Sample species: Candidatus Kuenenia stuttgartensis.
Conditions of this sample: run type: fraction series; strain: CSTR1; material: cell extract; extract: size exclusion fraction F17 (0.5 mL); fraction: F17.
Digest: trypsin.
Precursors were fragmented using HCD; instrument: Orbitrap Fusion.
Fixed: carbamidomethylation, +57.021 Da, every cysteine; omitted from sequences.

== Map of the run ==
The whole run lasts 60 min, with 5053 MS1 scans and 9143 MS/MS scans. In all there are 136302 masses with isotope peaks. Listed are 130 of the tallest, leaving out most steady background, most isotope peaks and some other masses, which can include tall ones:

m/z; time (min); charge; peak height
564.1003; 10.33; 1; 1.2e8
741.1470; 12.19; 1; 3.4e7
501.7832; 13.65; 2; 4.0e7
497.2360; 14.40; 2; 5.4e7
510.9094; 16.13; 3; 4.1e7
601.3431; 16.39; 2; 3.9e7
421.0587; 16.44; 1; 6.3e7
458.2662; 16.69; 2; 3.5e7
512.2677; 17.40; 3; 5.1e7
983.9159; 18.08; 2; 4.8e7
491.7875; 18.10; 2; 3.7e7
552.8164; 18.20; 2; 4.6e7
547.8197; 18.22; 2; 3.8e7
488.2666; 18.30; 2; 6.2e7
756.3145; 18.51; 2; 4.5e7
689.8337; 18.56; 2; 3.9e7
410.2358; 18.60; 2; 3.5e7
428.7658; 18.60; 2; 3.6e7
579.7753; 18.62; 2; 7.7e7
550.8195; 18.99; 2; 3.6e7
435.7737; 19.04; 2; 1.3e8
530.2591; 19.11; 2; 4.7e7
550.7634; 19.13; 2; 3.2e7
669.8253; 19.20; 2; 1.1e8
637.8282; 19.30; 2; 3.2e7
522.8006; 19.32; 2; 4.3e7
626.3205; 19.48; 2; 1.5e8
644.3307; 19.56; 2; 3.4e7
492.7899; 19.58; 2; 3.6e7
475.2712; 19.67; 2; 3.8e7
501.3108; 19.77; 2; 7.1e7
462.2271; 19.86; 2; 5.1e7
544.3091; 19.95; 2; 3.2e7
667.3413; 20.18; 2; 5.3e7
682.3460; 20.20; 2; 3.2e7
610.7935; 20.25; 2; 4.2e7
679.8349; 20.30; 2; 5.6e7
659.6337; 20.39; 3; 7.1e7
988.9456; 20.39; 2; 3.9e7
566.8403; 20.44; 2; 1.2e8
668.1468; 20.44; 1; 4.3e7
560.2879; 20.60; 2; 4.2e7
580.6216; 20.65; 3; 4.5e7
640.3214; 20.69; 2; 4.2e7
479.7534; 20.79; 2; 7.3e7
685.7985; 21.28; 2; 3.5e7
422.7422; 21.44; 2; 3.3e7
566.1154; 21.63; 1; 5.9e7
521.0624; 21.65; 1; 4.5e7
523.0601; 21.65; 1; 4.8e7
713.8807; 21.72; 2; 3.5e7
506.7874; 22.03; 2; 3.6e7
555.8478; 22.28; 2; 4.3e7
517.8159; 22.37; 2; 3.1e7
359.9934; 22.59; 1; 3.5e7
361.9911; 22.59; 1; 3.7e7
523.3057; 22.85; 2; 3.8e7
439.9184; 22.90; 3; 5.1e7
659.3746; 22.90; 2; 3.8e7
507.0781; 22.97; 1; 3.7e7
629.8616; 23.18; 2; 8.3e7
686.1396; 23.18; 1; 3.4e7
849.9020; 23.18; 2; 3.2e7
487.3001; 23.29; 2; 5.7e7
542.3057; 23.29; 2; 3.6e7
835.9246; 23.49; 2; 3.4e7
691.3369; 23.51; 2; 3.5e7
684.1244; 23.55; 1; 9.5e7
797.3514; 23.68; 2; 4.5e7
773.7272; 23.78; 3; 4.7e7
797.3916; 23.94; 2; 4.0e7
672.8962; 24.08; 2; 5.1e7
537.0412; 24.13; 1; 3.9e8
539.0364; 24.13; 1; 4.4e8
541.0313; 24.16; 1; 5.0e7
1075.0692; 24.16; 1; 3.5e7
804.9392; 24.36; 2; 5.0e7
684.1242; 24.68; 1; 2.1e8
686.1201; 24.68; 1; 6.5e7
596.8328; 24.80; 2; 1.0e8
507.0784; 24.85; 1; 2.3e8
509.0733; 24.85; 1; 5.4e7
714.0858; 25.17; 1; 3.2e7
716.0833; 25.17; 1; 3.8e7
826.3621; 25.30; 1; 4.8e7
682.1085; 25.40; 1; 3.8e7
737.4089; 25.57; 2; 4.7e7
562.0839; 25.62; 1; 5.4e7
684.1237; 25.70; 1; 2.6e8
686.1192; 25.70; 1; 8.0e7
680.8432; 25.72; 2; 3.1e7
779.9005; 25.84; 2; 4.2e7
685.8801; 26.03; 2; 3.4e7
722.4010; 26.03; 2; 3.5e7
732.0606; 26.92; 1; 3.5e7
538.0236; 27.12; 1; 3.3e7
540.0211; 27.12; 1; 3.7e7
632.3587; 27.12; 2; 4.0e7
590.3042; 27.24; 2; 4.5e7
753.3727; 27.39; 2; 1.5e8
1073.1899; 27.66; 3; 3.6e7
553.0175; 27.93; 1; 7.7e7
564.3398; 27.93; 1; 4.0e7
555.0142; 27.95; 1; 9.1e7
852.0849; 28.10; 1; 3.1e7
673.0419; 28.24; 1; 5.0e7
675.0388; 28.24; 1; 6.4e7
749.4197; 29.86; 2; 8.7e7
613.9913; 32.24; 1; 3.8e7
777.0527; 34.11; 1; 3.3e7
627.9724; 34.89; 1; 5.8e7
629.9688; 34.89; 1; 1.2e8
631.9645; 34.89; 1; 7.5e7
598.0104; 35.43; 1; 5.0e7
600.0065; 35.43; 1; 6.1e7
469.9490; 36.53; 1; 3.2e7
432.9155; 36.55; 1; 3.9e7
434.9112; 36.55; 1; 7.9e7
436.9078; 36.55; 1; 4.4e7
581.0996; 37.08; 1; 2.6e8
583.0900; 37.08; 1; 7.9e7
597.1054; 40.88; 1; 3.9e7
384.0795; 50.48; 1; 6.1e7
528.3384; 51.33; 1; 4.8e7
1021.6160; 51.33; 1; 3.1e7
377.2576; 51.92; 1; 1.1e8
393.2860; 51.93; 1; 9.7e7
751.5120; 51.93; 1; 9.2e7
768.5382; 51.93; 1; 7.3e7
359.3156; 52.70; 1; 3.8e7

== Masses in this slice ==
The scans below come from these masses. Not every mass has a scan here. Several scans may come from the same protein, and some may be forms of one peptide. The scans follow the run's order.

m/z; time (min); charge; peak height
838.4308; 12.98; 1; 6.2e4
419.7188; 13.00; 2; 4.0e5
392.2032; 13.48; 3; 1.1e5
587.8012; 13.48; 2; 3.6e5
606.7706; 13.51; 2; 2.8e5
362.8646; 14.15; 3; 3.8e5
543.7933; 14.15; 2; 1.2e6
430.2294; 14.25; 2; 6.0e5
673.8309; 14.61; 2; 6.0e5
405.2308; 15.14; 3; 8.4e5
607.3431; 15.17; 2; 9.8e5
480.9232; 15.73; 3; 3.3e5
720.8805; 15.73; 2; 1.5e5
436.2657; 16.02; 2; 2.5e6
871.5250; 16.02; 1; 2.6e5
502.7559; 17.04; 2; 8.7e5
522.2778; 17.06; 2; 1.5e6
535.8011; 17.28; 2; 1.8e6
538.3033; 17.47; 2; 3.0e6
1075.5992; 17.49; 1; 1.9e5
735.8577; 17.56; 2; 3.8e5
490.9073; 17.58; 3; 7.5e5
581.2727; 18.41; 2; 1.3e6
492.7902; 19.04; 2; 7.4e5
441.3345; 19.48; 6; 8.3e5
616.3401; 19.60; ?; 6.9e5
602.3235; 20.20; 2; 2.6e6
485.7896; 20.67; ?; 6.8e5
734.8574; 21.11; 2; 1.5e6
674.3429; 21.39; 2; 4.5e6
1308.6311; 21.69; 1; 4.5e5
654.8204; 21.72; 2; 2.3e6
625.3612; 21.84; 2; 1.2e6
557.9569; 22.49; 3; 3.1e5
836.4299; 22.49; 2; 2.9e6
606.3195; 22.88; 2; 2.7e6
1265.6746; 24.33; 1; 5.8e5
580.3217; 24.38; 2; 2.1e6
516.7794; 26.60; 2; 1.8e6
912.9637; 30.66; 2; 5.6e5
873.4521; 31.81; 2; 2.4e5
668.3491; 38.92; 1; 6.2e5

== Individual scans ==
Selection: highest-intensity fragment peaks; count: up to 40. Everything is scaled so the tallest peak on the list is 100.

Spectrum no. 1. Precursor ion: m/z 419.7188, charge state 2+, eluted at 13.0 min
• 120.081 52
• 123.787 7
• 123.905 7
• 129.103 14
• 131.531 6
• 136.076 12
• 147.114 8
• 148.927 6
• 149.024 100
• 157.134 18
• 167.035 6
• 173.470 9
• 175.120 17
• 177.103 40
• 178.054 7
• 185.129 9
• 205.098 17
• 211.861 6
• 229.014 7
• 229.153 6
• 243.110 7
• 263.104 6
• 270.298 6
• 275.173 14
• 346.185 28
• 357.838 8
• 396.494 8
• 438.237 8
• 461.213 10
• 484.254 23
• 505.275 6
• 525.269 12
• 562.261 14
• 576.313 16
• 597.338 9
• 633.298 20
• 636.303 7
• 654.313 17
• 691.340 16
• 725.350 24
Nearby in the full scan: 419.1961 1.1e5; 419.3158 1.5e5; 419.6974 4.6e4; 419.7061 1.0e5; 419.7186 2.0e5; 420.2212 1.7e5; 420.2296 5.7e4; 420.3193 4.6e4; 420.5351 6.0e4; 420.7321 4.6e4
Possible peptides:
1) LAESYGAK: 99%
Protein: Acetolactate synthase (ilvB, Q1PZC9, Kuenenia stuttgartiensis)
Interpreted peaks:
129.103 → y1-H2O+
136.076 → Imm-Y
147.114 → y1+
157.134 → a2+
185.129 → b2+
275.173 → y3+
438.237 → y4+
525.269 → y5+
636.303 → y6-H2O+
654.313 → y6+
725.350 → y7+

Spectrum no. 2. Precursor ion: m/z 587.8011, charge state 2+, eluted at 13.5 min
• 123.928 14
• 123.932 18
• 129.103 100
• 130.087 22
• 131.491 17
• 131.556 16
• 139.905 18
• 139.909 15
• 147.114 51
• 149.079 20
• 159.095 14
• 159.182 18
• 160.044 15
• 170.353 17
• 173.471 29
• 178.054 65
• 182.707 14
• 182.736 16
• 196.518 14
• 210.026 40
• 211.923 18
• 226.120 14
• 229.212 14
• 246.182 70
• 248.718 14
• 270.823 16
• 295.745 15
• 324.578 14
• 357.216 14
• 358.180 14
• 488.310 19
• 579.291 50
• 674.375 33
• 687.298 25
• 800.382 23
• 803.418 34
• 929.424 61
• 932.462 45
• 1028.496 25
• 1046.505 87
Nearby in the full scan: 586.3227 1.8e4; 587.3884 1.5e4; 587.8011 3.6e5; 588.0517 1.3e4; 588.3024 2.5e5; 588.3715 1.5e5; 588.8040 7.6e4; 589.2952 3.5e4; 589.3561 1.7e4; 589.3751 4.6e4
Possible peptides:
1) KNEEGEIEVK: 99%
Protein: Exported protein (KsCSTR_36100, A0A6G7GUP0, Kuenenia stuttgartiensis)
Interpreted peaks:
129.103 → y1-H2O+
130.087 → y1-NH3+
147.114 → y1+
226.120 → b2-NH3+
246.182 → y2+
357.216 → y3-H2O+
488.310 → y4+
579.291 → prec-NH3++
674.375 → y6+
687.298 → b6+
800.382 → b7+
803.418 → y7+
929.424 → b8+
932.462 → y8+
1028.496 → b9+
1046.505 → y9+

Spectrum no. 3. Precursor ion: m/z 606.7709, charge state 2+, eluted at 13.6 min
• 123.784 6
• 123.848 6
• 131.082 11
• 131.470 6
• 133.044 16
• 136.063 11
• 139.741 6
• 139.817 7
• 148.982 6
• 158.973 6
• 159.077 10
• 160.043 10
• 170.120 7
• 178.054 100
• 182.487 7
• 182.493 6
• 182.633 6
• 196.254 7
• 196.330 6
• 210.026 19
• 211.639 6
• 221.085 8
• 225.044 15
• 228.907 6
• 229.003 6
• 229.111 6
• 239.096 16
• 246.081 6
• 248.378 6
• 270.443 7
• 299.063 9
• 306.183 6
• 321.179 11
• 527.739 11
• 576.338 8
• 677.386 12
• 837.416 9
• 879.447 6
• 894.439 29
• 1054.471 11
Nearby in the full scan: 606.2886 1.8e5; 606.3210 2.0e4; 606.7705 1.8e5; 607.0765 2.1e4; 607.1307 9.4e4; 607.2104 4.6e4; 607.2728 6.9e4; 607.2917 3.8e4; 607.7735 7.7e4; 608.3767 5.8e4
Possible peptides:
1) SACGCTAALSSK: 99%
Protein: Exported protein (KsCSTR_36100, A0A6G7GUP0, Kuenenia stuttgartiensis)
Interpreted peaks:
131.082 → a2+
133.044 → Imm-C(cam)
159.077 → b2+
321.179 → y3+
527.739 → y10++
576.338 → y6+
677.386 → y7+
837.416 → y8+
894.439 → y9+
1054.471 → y10+

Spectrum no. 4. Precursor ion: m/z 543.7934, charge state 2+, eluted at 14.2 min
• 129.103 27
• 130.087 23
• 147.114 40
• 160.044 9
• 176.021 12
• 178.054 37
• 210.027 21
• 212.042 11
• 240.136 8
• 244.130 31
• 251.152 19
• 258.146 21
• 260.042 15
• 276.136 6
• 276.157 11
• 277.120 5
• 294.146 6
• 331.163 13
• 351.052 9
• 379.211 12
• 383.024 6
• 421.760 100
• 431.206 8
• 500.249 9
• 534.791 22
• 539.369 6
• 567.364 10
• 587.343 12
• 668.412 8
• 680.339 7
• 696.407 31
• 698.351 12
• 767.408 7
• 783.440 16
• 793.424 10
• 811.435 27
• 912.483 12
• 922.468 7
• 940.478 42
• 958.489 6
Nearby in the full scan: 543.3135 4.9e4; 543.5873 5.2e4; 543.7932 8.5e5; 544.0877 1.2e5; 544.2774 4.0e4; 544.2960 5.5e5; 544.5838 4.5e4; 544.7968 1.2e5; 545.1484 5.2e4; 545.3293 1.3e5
Possible peptides:
1) EDVRPTLEK: 99%
Protein: Acetolactate synthase (ilvB, Q1PZC9, Kuenenia stuttgartiensis)
Interpreted peaks:
129.103 → y1-H2O+
130.087 → y1-NH3+
147.114 → y1+
258.146 → y2-H2O+
276.157 → y2+
421.760 → y7++
500.249 → b4+
534.791 → prec-H2O++
587.343 → y5+
680.339 → b6-H2O+
698.351 → b6+
783.440 → a7+
793.424 → b7-H2O+
811.435 → b7+
912.483 → a8+
922.468 → b8-H2O+
940.478 → b8+

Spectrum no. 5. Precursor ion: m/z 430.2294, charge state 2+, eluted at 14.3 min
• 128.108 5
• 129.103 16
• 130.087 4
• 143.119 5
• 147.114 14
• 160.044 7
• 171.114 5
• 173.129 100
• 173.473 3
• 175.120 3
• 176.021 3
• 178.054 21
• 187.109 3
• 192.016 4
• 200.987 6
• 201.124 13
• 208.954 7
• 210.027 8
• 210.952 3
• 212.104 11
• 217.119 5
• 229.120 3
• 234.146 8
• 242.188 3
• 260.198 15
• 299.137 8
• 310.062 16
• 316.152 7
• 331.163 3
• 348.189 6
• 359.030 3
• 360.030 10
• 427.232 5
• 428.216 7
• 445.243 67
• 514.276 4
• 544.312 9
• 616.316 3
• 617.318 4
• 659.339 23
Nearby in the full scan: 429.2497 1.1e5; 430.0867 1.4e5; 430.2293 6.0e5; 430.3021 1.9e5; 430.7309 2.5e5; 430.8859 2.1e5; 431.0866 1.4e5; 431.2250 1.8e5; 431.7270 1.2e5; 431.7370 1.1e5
Possible peptides:
1) SIDVPNSK: 99%
Protein: Exported protein (KsCSTR_07840, Q1PZG0, Kuenenia stuttgartiensis)
Interpreted peaks:
129.103 → y1-H2O+
130.087 → y1-NH3+
147.114 → y1+
173.129 → a2+
201.124 → b2+
212.104 → PN internal
217.119 → y2-NH3+
229.120 → ID internal
234.146 → y2+
299.137 → PNS internal
316.152 → b3+
331.163 → y3-NH3+
348.189 → y3+
427.232 → y4-H2O+
428.216 → y4-NH3+
445.243 → y4+
544.312 → y5+
659.339 → y6+

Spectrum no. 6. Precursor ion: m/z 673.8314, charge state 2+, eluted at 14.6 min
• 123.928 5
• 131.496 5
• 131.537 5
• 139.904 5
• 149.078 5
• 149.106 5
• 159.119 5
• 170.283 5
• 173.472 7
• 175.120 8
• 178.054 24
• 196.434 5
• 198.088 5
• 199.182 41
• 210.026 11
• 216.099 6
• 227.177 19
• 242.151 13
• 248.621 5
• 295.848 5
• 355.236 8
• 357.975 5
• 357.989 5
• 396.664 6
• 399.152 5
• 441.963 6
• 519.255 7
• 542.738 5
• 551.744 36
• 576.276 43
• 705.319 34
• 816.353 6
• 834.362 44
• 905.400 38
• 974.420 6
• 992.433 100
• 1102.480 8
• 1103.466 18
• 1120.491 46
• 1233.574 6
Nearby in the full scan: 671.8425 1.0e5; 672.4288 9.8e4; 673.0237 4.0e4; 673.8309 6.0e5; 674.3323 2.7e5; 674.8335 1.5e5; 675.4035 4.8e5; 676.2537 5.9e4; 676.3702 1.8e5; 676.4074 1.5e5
Possible peptides:
1) ILQSAEEGGSAER: 99%
Protein: ATP-dependent 6-phosphofructokinase (pfk, A0A2C9CGC6, Kuenenia stuttgartiensis)
Interpreted peaks:
175.120 → y1+
198.088 → QS-H2O internal
199.182 → a2+
216.099 → QS internal
227.177 → b2+
242.151 → LQ internal
355.236 → b3+
519.255 → y5+
551.744 → y11-H2O++
576.276 → y6+
705.319 → y7+
816.353 → y8-H2O+
834.362 → y8+
905.400 → y9+
974.420 → y10-H2O+
992.433 → y10+
1102.480 → y11-H2O+
1103.466 → y11-NH3+
1120.491 → y11+
1233.574 → y12+

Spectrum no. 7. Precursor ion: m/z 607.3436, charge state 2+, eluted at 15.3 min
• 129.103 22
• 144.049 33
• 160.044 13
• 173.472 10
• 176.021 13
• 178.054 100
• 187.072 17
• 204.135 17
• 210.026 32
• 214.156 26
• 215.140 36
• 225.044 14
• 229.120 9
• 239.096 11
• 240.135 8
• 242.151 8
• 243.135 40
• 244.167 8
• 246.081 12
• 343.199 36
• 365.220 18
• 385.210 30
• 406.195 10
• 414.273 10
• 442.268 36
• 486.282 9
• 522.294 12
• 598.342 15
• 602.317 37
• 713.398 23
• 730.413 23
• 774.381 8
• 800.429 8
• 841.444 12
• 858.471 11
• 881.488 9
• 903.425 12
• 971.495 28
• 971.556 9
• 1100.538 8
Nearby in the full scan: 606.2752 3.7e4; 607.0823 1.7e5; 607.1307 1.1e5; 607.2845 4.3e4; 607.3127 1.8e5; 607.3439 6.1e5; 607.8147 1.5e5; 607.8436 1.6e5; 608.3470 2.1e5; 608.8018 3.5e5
Possible peptides:
1) ELIQKPVSN[+0.9840]GK: 95%
Protein: Trehalose synthase (treT, A0A6G7GT72, Kuenenia stuttgartiensis)
Interpreted peaks:
129.103 → y1-H2O+
204.135 → y2+
215.140 → a2+
243.135 → b2+
406.195 → y4+
486.282 → y9++
598.342 → prec-H2O++
602.317 → y6+
730.413 → y7+
841.444 → y8-NH3+
858.471 → y8+
971.556 → y9+

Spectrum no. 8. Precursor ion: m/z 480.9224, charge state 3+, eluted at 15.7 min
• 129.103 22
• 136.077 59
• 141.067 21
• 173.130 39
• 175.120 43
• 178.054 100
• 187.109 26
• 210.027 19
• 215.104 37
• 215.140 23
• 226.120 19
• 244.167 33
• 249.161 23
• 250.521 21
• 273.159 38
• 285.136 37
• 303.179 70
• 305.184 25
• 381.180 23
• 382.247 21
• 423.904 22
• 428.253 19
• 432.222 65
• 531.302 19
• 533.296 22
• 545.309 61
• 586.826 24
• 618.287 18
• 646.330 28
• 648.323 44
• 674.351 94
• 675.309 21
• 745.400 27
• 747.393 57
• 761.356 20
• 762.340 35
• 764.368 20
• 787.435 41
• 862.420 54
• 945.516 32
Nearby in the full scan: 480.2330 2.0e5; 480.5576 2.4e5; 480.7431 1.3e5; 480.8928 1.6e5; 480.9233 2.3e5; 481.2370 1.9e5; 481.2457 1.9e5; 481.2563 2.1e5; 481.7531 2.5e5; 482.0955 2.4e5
Possible peptides:
1) GNPGAVSIVDKNNR: 90%
Protein: D-arabinose 5-phosphate isomerase (KsCSTR_19350, Q1Q2H0, Kuenenia stuttgartiensis)
Interpreted peaks:
175.120 → y1+
423.904 → y12+++
531.302 → y4+
586.826 → y11++
646.330 → y5+
745.400 → y6+
945.516 → y8+

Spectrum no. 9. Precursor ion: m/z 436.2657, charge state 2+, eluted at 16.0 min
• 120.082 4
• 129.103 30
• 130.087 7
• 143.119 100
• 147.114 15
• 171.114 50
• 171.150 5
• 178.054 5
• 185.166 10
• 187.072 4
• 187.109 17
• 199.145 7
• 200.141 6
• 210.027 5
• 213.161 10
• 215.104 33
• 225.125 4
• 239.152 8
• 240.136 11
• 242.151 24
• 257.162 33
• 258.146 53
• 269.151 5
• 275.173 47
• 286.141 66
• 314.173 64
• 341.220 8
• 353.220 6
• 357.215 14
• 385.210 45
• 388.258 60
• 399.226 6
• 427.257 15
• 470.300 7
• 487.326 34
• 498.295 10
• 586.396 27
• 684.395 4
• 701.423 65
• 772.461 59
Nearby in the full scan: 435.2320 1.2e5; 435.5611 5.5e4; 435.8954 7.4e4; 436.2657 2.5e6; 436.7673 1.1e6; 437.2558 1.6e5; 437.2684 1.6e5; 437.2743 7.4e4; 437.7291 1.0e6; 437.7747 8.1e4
Possible peptides:
1) VADVVIQK: 99%
Protein: Trehalose synthase (treT, A0A6G7GT72, Kuenenia stuttgartiensis)
Interpreted peaks:
129.103 → y1-H2O+
130.087 → y1-NH3+
143.119 → a2+
147.114 → y1+
171.114 → b2+
171.150 → VV-CO internal
185.166 → VI-CO internal
187.072 → AD internal
187.109 → DV-CO internal
199.145 → VV internal
213.161 → VI internal
215.104 → DV internal
242.151 → IQ internal
257.162 → y2-H2O+
258.146 → a3+
275.173 → y2+
286.141 → b3+
314.173 → DVV internal
341.220 → VIQ internal
357.215 → a4+
385.210 → b4+
388.258 → y3+
427.257 → DVVI internal
470.300 → y4-NH3+
487.326 → y4+
586.396 → y5+
684.395 → y6-NH3+
701.423 → y6+
772.461 → y7+

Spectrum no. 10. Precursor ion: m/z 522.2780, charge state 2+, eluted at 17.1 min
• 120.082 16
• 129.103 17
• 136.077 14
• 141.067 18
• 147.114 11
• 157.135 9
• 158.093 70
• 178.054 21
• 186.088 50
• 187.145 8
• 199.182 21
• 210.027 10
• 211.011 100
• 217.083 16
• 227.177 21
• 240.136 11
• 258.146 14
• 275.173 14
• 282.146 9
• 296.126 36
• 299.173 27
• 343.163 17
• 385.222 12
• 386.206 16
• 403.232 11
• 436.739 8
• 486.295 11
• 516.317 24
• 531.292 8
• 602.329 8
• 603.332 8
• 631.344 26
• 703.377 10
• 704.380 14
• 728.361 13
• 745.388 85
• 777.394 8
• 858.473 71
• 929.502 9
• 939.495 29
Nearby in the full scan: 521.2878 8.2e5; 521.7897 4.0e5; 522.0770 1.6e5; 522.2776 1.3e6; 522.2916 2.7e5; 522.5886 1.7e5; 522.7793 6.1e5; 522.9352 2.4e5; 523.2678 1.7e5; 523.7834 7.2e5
Possible peptides:
1) NALNDLQQK: 99%
Protein: alanine--glyoxylate transaminase (KSMBR1_3228, Q1PUR5, Kuenenia stuttgartiensis)
Interpreted peaks:
129.103 → y1-H2O+
147.114 → y1+
158.093 → a2+
186.088 → b2+
258.146 → y2-NH3+
275.173 → y2+
282.146 → b3-NH3+
299.173 → b3+
343.163 → LND internal
385.222 → y3-H2O+
386.206 → y3-NH3+
403.232 → y3+
516.317 → y4+
631.344 → y5+
728.361 → y6-NH3+
745.388 → y6+
858.473 → y7+
929.502 → y8+

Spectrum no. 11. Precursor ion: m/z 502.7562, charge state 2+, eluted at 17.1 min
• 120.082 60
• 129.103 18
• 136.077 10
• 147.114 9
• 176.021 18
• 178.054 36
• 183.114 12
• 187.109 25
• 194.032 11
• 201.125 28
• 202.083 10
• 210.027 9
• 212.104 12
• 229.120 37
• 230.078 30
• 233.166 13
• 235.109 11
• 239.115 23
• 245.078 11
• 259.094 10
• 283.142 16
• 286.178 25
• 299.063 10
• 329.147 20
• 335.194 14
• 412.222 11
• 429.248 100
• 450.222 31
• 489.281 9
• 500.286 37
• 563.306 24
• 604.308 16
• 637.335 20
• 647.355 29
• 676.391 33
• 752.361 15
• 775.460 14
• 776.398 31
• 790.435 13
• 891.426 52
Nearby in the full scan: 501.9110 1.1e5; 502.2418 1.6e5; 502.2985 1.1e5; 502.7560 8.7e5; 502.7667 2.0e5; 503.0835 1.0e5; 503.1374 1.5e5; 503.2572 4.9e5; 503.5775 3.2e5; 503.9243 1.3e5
Possible peptides:
1) IDEFAPNAK: 99%
Protein: Acetolactate synthase (ilvB, Q1PZC9, Kuenenia stuttgartiensis)
Interpreted peaks:
120.082 → Imm-F
129.103 → y1-H2O+
147.114 → y1+
201.125 → a2+
212.104 → PN internal
229.120 → b2+
245.078 → DE internal
283.142 → APN internal
412.222 → y4-NH3+
429.248 → y4+
500.286 → y5+
647.355 → y6+
776.398 → y7+
891.426 → y8+

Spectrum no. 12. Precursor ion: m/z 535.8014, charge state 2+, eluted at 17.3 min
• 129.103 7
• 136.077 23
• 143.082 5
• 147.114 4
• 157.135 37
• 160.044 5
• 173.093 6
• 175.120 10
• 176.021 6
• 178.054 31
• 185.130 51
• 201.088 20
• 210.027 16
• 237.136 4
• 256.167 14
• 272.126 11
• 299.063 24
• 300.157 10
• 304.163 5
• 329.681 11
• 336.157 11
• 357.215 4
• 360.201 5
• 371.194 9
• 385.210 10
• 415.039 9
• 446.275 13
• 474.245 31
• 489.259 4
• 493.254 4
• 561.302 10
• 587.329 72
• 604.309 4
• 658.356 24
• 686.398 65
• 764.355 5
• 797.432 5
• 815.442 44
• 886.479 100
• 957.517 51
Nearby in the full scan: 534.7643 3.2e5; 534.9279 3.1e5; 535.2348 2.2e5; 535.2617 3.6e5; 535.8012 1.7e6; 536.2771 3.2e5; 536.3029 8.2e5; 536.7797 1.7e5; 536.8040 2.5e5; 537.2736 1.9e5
Possible peptides:
1) IAAEVINNAR: 99%
Protein: Acetolactate synthase (ilvB, Q1PZC9, Kuenenia stuttgartiensis)
Interpreted peaks:
143.082 → AA internal
157.135 → a2+
173.093 → AE-CO internal
175.120 → y1+
185.130 → b2+
201.088 → AE internal
256.167 → b3+
272.126 → AAE internal
300.157 → AEV internal
357.215 → a4+
360.201 → y3+
371.194 → AAEV internal
385.210 → b4+
474.245 → y4+
587.329 → y5+
686.398 → y6+
797.432 → y7-H2O+
815.442 → y7+
886.479 → y8+
957.517 → y9+

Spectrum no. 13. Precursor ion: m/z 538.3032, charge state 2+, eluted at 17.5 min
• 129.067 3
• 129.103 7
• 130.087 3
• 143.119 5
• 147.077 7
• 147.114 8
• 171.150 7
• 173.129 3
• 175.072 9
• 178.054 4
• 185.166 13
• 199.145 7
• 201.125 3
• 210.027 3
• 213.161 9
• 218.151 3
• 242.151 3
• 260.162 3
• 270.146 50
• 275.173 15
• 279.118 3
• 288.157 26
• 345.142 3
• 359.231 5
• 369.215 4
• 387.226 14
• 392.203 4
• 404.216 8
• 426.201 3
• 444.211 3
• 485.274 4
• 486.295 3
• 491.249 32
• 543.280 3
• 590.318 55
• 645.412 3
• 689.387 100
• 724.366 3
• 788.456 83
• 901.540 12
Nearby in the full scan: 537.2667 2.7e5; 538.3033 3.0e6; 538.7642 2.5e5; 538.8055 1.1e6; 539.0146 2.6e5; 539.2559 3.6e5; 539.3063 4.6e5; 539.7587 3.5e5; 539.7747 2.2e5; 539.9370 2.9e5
Possible peptides:
1) SSIVVVSEGAK: 99%
Protein: ATP-dependent 6-phosphofructokinase (pfk, A0A2C9CGC6, Kuenenia stuttgartiensis)
Interpreted peaks:
129.067 → GA internal
129.103 → y1-H2O+
130.087 → y1-NH3+
147.077 → a2+
147.114 → y1+
171.150 → VV-CO internal
175.072 → b2+
185.166 → IV-CO internal
199.145 → VV internal
201.125 → y2-NH3+
213.161 → IV internal
218.151 → y2+
260.162 → a3+
270.146 → b3-H2O+
275.173 → y3+
288.157 → b3+
345.142 → SEGA internal
359.231 → a4+
369.215 → b4-H2O+
387.226 → b4+
404.216 → y4+
486.295 → b5+
491.249 → y5+
590.318 → y6+
689.387 → y7+
788.456 → y8+
901.540 → y9+

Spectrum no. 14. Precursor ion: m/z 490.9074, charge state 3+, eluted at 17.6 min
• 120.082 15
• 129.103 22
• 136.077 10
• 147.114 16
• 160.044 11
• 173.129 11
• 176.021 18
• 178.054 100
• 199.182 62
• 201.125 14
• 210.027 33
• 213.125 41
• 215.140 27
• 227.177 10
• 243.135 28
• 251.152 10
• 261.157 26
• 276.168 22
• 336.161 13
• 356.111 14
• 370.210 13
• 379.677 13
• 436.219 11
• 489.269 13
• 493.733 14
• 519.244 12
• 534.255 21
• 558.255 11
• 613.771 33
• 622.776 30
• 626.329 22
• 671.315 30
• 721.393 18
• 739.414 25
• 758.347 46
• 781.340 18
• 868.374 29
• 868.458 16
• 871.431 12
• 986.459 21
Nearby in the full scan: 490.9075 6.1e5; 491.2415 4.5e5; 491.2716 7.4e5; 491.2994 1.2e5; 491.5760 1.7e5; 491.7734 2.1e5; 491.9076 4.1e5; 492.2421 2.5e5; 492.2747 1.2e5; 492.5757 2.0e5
Possible peptides:
1) LIEEDLSHEETR: 99%
Protein: Pre-heme d1 synthase (moaA, Q1Q045, Kuenenia stuttgartiensis)
Interpreted peaks:
199.182 → a2+
227.177 → b2+
276.168 → y2+
336.161 → y5++
379.677 → y6++
436.219 → y7++
493.733 → y8++
534.255 → y4+
558.255 → y9++
613.771 → y10-H2O++
622.776 → y10++
671.315 → y5+
758.347 → y6+
871.431 → y7+
986.459 → y8+

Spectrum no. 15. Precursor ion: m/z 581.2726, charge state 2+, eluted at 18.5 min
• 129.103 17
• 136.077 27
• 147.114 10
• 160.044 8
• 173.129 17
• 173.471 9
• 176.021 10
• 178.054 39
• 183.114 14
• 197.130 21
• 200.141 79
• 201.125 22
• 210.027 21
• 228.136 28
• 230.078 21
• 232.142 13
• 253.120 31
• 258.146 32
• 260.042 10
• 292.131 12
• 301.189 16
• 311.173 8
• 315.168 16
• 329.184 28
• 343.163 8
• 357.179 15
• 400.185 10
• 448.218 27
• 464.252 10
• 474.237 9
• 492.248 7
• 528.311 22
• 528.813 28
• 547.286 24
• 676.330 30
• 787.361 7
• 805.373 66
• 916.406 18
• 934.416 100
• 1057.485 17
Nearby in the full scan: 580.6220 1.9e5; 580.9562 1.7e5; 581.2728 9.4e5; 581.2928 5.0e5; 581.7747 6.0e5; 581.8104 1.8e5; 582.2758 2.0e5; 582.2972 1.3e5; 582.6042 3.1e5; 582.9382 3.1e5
Possible peptides:
1) NLEEEVSEGR: 99%
Protein: Strongly similar to sigma 54 response regulatory protein (zraR, Q1PYI3, Kuenenia stuttgartiensis)
Interpreted peaks:
200.141 → a2+
228.136 → b2+
232.142 → y2+
329.184 → a3+
357.179 → b3+
448.218 → y4+
547.286 → y5+
676.330 → y6+
787.361 → y7-H2O+
805.373 → y7+
916.406 → y8-H2O+
934.416 → y8+

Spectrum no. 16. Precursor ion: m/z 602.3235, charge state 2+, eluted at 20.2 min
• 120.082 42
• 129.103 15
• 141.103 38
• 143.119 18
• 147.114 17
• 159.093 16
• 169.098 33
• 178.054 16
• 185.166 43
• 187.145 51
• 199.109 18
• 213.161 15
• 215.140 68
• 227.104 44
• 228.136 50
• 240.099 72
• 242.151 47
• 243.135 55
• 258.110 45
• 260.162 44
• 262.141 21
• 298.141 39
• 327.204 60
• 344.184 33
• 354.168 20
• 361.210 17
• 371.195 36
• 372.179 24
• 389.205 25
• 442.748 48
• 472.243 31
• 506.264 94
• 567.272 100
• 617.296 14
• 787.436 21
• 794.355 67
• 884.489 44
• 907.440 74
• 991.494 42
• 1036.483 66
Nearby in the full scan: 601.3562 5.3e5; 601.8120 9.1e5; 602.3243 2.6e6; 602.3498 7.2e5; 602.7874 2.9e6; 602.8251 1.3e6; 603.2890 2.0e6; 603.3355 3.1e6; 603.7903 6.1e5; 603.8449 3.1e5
Possible peptides:
1) ATFPGGSITGAPK: 60%
Protein: Anthranilate synthase component 1 (pabB, Q1PZM9, Kuenenia stuttgartiensis), if the peptide is right
Interpreted peaks:
120.082 → Imm-F
129.103 → y1-H2O+
147.114 → y1+
442.748 → y10++
787.436 → y9+
884.489 → y10+

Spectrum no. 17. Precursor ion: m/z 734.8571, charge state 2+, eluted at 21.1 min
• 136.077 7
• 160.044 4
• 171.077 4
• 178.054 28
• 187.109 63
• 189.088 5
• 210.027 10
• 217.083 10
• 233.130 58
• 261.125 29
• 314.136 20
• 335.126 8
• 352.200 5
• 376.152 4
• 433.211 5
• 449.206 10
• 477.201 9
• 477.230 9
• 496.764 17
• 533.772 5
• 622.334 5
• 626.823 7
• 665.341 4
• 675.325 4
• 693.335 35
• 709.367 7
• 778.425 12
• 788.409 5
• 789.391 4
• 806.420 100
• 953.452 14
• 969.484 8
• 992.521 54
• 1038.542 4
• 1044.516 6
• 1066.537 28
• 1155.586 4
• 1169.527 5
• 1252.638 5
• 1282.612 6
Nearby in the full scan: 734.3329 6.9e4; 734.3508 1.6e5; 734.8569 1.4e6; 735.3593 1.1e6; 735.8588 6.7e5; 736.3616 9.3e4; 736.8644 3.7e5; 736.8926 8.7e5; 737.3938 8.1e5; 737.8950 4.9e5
Possible peptides:
1) TDPYPSGNVTHIPA: 85%
Protein: alanine--glyoxylate transaminase (KSMBR1_3228, Q1PUR5, Kuenenia stuttgartiensis)
Interpreted peaks:
136.077 → Imm-Y
187.109 → y2+
189.088 → a2+
217.083 → b2+
314.136 → b3+
352.200 → THI internal
376.152 → DPY internal
449.206 → a4+
477.201 → b4+
496.764 → y10++
626.823 → y12++
675.325 → y13-H2O++
992.521 → y10+
1155.586 → y11+
1169.527 → b11+
1252.638 → y12+
1282.612 → b12+

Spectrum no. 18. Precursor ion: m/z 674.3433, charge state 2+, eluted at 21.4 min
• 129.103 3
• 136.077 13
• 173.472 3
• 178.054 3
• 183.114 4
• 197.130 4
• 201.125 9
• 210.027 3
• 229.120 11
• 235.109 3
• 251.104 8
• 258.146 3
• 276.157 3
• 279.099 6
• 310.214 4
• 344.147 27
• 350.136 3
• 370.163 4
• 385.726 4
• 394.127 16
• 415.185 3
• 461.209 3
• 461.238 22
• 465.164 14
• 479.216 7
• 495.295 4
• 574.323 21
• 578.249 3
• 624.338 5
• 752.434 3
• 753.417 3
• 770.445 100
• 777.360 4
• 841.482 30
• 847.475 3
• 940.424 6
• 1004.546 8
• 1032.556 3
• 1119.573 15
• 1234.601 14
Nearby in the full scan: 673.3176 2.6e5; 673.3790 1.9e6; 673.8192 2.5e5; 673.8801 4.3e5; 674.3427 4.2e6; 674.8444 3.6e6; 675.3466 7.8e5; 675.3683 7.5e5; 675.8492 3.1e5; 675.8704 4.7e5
Possible peptides:
1) IDDYAPVIGQEK: 99%
Protein: Trehalose synthase (treT, A0A6G7GT72, Kuenenia stuttgartiensis)
Interpreted peaks:
129.103 → y1-H2O+
136.077 → Imm-Y
197.130 → PV internal
201.125 → a2+
229.120 → b2+
235.109 → YA internal
251.104 → DY-CO internal
258.146 → y2-H2O+
276.157 → y2+
279.099 → DY internal
310.214 → PVI internal
344.147 → b3+
350.136 → DYA internal
385.726 → y7++
394.127 → DDY internal
461.238 → y4+
465.164 → DDYA internal
495.295 → PVIGQ internal
574.323 → y5+
578.249 → b5+
624.338 → PVIGQE internal
752.434 → y7-H2O+
753.417 → y7-NH3+
770.445 → y7+
841.482 → y8+
1004.546 → y9+
1119.573 → y10+
1234.601 → y11+

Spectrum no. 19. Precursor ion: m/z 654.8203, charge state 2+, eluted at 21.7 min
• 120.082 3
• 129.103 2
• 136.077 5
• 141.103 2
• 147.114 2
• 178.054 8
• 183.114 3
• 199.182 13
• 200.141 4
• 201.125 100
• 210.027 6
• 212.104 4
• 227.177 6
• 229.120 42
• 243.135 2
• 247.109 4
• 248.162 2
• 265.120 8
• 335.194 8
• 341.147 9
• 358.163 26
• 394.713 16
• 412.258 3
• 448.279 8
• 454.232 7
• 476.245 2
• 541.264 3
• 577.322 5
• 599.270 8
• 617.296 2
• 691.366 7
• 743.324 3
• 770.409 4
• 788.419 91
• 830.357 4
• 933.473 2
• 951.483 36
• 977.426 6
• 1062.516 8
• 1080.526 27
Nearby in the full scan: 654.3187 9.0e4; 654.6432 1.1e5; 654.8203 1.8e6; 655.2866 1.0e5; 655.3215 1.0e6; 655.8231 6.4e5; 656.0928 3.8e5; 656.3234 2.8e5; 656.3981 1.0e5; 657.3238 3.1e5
Possible peptides:
1) DIEYPNELSTK: 99%
Protein: Pre-heme d1 synthase (moaA, Q1Q045, Kuenenia stuttgartiensis)
Interpreted peaks:
129.103 → y1-H2O+
136.077 → Imm-Y
147.114 → y1+
201.125 → a2+
212.104 → PN internal
229.120 → b2+
243.135 → IE internal
248.162 → y2+
335.194 → y3+
341.147 → PNE internal
358.163 → b3+
394.713 → y7++
448.279 → y4+
454.232 → PNEL internal
476.245 → y8++
541.264 → PNELS internal
577.322 → y5+
691.366 → y6+
770.409 → y7-H2O+
788.419 → y7+
933.473 → y8-H2O+
951.483 → y8+
1062.516 → y9-H2O+
1080.526 → y9+

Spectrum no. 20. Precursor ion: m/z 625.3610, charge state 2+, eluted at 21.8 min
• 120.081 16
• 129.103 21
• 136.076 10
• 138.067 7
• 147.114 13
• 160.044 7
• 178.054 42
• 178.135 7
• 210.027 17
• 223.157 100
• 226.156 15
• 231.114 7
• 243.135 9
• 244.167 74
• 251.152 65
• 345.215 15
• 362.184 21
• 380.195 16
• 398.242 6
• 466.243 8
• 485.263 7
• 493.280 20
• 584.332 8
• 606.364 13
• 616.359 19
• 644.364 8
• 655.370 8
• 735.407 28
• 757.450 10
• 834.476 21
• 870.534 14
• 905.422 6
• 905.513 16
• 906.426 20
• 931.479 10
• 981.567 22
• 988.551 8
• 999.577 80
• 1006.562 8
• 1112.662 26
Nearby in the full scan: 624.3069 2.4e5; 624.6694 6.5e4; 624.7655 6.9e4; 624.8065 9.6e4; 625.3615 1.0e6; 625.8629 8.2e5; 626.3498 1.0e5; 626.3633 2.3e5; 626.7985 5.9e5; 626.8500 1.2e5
Possible peptides:
1) HIEIIEVATPK: 99%
Protein: Putative phytoene dehydrogenase (Phytoene desaturase) (ctrI, Q1Q2X2, Kuenenia stuttgartiensis)
Interpreted peaks:
129.103 → y1-H2O+
147.114 → y1+
223.157 → a2+
226.156 → y2-H2O+
243.135 → IE internal
244.167 → y2+
251.152 → b2+
345.215 → y3+
362.184 → b3-H2O+
380.195 → b3+
398.242 → y4-H2O+
485.263 → EIIE internal
493.280 → b4+
606.364 → b5+
616.359 → prec-H2O++
644.364 → y6+
735.407 → b6+
757.450 → y7+
834.476 → b7+
870.534 → y8+
905.513 → b8+
981.567 → y9-H2O+
988.551 → b9-H2O+
999.577 → y9+
1006.562 → b9+
1112.662 → y10+

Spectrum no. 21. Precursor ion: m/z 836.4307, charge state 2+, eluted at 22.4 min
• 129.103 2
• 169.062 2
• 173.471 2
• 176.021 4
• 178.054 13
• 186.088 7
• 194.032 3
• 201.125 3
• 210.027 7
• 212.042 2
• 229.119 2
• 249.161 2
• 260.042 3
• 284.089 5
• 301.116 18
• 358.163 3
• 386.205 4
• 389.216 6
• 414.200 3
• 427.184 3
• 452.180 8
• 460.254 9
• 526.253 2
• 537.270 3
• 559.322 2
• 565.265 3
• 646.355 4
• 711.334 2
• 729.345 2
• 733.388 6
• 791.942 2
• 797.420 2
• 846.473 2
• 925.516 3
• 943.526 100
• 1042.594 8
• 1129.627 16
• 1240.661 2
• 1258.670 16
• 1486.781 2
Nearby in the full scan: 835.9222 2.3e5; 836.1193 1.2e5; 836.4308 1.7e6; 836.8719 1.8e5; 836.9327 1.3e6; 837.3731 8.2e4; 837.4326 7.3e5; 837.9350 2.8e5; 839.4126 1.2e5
Possible peptides:
1) GQDIESVPLSSVAGGQK: 99%
Protein: ATP-dependent 6-phosphofructokinase (pfk, A0A2C9CGC6, Kuenenia stuttgartiensis)
Interpreted peaks:
129.103 → y1-H2O+
169.062 → b2-NH3+
186.088 → b2+
201.125 → LS internal
229.119 → DI internal
284.089 → b3-NH3+
301.116 → b3+
358.163 → DIE internal
386.205 → a4+
389.216 → y4+
414.200 → b4+
460.254 → y5+
559.322 → y6+
646.355 → y7+
711.334 → b7-H2O+
729.345 → b7+
733.388 → y8+
846.473 → y9+
925.516 → y10-H2O+
943.526 → y10+
1042.594 → y11+
1129.627 → y12+
1240.661 → y13-H2O+
1258.670 → y13+
1486.781 → y15+

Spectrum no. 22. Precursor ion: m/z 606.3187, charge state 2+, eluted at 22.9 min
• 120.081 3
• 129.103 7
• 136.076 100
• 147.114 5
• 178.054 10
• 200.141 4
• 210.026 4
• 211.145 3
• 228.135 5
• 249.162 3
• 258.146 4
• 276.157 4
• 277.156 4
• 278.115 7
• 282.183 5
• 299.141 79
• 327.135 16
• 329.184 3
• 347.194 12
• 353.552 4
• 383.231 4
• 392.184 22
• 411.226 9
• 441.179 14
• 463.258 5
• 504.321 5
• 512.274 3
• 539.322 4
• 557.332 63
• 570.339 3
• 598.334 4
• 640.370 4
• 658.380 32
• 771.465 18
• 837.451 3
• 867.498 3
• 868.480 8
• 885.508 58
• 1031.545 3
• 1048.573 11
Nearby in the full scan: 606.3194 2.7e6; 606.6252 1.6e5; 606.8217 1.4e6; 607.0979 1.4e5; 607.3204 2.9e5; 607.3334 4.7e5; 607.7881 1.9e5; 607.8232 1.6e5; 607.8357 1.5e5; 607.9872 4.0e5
Possible peptides:
1) YYNLTPLAEK: 99%
Protein: Trehalose synthase (treT, A0A6G7GT72, Kuenenia stuttgartiensis)
Interpreted peaks:
129.103 → y1-H2O+
136.076 → Imm-Y
147.114 → y1+
200.141 → NL-CO internal
211.145 → PL internal
228.135 → NL internal
258.146 → y2-H2O+
276.157 → y2+
278.115 → YN internal
282.183 → PLA internal
299.141 → a2+
327.135 → b2+
329.184 → y3-H2O+
347.194 → y3+
383.231 → TPLA internal
411.226 → PLAE internal
441.179 → b3+
539.322 → y5-H2O+
557.332 → y5+
640.370 → y6-H2O+
658.380 → y6+
771.465 → y7+
867.498 → y8-H2O+
868.480 → y8-NH3+
885.508 → y8+
1031.545 → y9-NH3+
1048.573 → y9+

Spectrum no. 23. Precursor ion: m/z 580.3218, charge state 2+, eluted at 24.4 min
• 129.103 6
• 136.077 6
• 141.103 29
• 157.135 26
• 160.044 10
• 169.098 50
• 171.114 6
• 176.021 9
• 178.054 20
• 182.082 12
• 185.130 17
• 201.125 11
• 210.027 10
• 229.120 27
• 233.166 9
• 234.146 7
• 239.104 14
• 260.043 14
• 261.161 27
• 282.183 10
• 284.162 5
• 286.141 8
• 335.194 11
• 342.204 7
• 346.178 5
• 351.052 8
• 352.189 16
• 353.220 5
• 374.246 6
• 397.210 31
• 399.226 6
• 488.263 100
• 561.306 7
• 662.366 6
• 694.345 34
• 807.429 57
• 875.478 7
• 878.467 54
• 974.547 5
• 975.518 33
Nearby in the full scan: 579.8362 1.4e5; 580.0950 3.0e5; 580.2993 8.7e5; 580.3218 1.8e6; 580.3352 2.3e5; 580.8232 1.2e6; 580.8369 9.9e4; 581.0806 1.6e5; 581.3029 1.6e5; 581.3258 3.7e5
Possible peptides:
1) IAPAIDPFTSK: 99%
Protein: Trehalose synthase (treT, A0A6G7GT72, Kuenenia stuttgartiensis)
Interpreted peaks:
129.103 → y1-H2O+
141.103 → AP-CO internal
157.135 → a2+
169.098 → AP internal
185.130 → b2+
201.125 → ID-CO internal
229.120 → ID internal
234.146 → y2+
282.183 → b3+
335.194 → y3+
346.178 → PFT internal
353.220 → b4+
397.210 → PAID internal
488.263 → y9++
561.306 → y5-H2O+
694.345 → y6+
807.429 → y7+
878.467 → y8+
975.518 → y9+

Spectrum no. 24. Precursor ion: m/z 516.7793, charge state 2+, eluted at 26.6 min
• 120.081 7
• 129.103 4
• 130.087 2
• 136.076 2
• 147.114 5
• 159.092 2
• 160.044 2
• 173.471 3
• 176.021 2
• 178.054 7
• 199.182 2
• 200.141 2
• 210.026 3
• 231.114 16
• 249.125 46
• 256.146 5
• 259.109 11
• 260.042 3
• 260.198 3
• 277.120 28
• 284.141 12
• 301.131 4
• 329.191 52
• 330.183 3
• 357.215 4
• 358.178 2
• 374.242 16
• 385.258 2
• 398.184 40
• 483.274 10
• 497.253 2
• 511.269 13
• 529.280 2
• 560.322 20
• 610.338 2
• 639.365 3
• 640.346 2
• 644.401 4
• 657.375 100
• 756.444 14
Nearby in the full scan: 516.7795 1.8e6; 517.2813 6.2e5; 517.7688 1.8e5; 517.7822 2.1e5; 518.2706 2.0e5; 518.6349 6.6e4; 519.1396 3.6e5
Possible peptides:
1) EFVPWNIK: 99%
Protein: Trehalose synthase (treT, A0A6G7GT72, Kuenenia stuttgartiensis)
Interpreted peaks:
120.081 → Imm-F
129.103 → y1-H2O+
130.087 → y1-NH3+
147.114 → y1+
159.092 → Imm-W
249.125 → a2+
256.146 → PW-CO internal
259.109 → b2-H2O+
260.198 → y2+
277.120 → b2+
284.141 → PW internal
301.131 → WN internal
329.191 → y5++
357.215 → y3-NH3+
358.178 → b3-H2O+
374.242 → y3+
398.184 → PWN internal
497.253 → VPWN internal
511.269 → PWNI internal
560.322 → y4+
640.346 → y5-NH3+
657.375 → y5+
756.444 → y6+

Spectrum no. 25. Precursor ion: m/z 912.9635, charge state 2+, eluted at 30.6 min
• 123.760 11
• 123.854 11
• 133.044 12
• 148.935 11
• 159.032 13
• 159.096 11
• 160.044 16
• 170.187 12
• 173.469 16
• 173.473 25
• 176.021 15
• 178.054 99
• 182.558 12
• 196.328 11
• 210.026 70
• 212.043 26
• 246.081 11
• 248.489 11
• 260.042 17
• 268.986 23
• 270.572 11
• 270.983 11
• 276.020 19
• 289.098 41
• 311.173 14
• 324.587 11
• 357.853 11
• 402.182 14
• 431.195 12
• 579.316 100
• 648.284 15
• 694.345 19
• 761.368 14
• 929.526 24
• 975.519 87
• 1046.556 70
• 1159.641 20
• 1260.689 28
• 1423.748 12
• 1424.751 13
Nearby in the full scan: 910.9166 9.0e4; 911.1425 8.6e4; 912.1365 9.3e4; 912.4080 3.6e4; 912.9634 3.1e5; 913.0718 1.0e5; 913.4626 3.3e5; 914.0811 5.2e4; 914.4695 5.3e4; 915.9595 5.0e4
Possible peptides:
1) AGCLYTIAPAIDPFTSK: 99%
Protein: Trehalose synthase (treT, A0A6G7GT72, Kuenenia stuttgartiensis)
Interpreted peaks:
133.044 → Imm-C(cam)
289.098 → b3+
402.182 → b4+
579.316 → y5+
648.284 → b6-H2O+
694.345 → y6+
761.368 → b7-H2O+
975.519 → y9+
1046.556 → y10+
1159.641 → y11+
1260.689 → y12+
1423.748 → y13+
1424.751 → y13+ iso1

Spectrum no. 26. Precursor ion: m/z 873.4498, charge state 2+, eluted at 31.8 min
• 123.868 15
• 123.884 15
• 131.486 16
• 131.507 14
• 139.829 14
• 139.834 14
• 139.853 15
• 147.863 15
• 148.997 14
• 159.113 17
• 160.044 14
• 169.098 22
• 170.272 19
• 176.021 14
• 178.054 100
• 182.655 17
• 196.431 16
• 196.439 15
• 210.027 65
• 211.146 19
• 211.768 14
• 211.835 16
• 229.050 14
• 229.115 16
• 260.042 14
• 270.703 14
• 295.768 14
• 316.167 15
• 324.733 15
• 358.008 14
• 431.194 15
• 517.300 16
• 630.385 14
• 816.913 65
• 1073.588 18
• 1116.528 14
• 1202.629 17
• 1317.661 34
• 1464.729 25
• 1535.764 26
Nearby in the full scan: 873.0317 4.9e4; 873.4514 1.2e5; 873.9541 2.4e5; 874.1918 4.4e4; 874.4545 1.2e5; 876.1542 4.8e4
Possible peptides:
1) IPAFDETDNILEQLK: 99%
Protein: alanine--glyoxylate transaminase (KSMBR1_3228, Q1PUR5, Kuenenia stuttgartiensis)
Interpreted peaks:
211.146 → b2+
316.167 → PAF internal
431.194 → PAFD internal
517.300 → y4+
630.385 → y5+
816.913 → y14++
1073.588 → y9+
1116.528 → b10+
1202.629 → y10+
1317.661 → y11+
1464.729 → y12+
1535.764 → y13+

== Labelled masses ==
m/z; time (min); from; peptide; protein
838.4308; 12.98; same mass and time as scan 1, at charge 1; LAESYGAK; ilvB
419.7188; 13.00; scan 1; LAESYGAK; ilvB
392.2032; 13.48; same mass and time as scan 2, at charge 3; KNEEGEIEVK; Exported protein (A0A6G7GUP0)
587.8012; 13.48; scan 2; KNEEGEIEVK; Exported protein (A0A6G7GUP0)
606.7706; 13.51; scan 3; SACGCTAALSSK; Exported protein (A0A6G7GUP0)
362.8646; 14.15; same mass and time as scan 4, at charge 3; EDVRPTLEK; ilvB
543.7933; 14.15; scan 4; EDVRPTLEK; ilvB
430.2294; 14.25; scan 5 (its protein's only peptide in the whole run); SIDVPNSK; Exported protein (Q1PZG0) (rests on one peptide)
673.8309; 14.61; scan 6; ILQSAEEGGSAER; pfk
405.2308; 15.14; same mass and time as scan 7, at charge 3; ELIQKPVSN[+0.9840]GK; treT
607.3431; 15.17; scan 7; ELIQKPVSN[+0.9840]GK; treT
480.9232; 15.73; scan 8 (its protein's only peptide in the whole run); GNPGAVSIVDKNNR; D-arabinose 5-phosphate isomerase (Q1Q2H0) (rests on one peptide)
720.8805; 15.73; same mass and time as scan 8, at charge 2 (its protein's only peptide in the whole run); GNPGAVSIVDKNNR; D-arabinose 5-phosphate isomerase (Q1Q2H0) (rests on one peptide)
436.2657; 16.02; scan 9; VADVVIQK; treT
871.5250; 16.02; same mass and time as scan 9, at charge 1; VADVVIQK; treT
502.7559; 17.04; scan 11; IDEFAPNAK; ilvB
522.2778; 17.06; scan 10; NALNDLQQK; alanine--glyoxylate transaminase (Q1PUR5)
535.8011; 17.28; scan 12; IAAEVINNAR; ilvB
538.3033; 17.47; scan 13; SSIVVVSEGAK; pfk
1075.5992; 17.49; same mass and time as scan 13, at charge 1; SSIVVVSEGAK; pfk
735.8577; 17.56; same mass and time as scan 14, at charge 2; LIEEDLSHEETR; moaA
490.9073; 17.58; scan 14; LIEEDLSHEETR; moaA
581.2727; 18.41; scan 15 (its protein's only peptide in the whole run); NLEEEVSEGR; zraR (rests on one peptide)
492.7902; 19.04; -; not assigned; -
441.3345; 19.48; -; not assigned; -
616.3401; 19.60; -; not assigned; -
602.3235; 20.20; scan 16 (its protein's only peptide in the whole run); ATFPGGSITGAPK (uncertain); pabB, if the peptide is right (rests on one peptide)
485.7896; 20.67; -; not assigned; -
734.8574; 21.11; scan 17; TDPYPSGNVTHIPA; alanine--glyoxylate transaminase (Q1PUR5)
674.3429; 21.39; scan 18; IDDYAPVIGQEK; treT
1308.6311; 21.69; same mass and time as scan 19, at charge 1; DIEYPNELSTK; moaA
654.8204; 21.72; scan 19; DIEYPNELSTK; moaA
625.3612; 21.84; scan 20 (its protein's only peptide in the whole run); HIEIIEVATPK; ctrI (rests on one peptide)
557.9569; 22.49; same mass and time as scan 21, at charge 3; GQDIESVPLSSVAGGQK; pfk
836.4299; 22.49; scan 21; GQDIESVPLSSVAGGQK; pfk
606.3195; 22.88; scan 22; YYNLTPLAEK; treT
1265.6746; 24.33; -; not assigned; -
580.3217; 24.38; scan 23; IAPAIDPFTSK; treT
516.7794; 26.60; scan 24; EFVPWNIK; treT
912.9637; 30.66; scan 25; AGCLYTIAPAIDPFTSK; treT
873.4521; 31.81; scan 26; IPAFDETDNILEQLK; alanine--glyoxylate transaminase (Q1PUR5)
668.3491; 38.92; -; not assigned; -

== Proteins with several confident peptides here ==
- Scans 1, 4, 11 and 12: 4 peptides of Acetolactate synthase (ilvB, Q1PZC9, Kuenenia stuttgartiensis). These scans cover residues 202-211, 295-303, 504-511 and 519-527 of its 565 residues.
- Scans 2 and 3: 2 peptides of Exported protein (KsCSTR_36100, A0A6G7GUP0, Kuenenia stuttgartiensis). These scans cover residues 84-95 and 100-109 of its 342 residues.
- Scans 6, 13 and 21: 3 peptides of ATP-dependent 6-phosphofructokinase (pfk, A0A2C9CGC6, Kuenenia stuttgartiensis). These scans cover residues 267-277, 285-297 and 363-379 of its 402 residues.
- Scans 7, 9, 18, 22, 23, 24 and 25: 7 peptides of Trehalose synthase (treT, A0A6G7GT72, Kuenenia stuttgartiensis). These scans cover residues 12-23, 95-104, 180-204, 310-317 and 408-418 of its 423 residues.
- Scans 10, 17 and 26: 3 peptides of alanine--glyoxylate transaminase (KSMBR1_3228, Q1PUR5, Kuenenia stuttgartiensis). These scans cover residues 158-171, 335-343 and 367-381 of its 427 residues.
- Scans 14 and 19: 2 peptides of Pre-heme d1 synthase (moaA, Q1Q045, Kuenenia stuttgartiensis). These scans cover residues 63-73 and 223-234 of its 408 residues.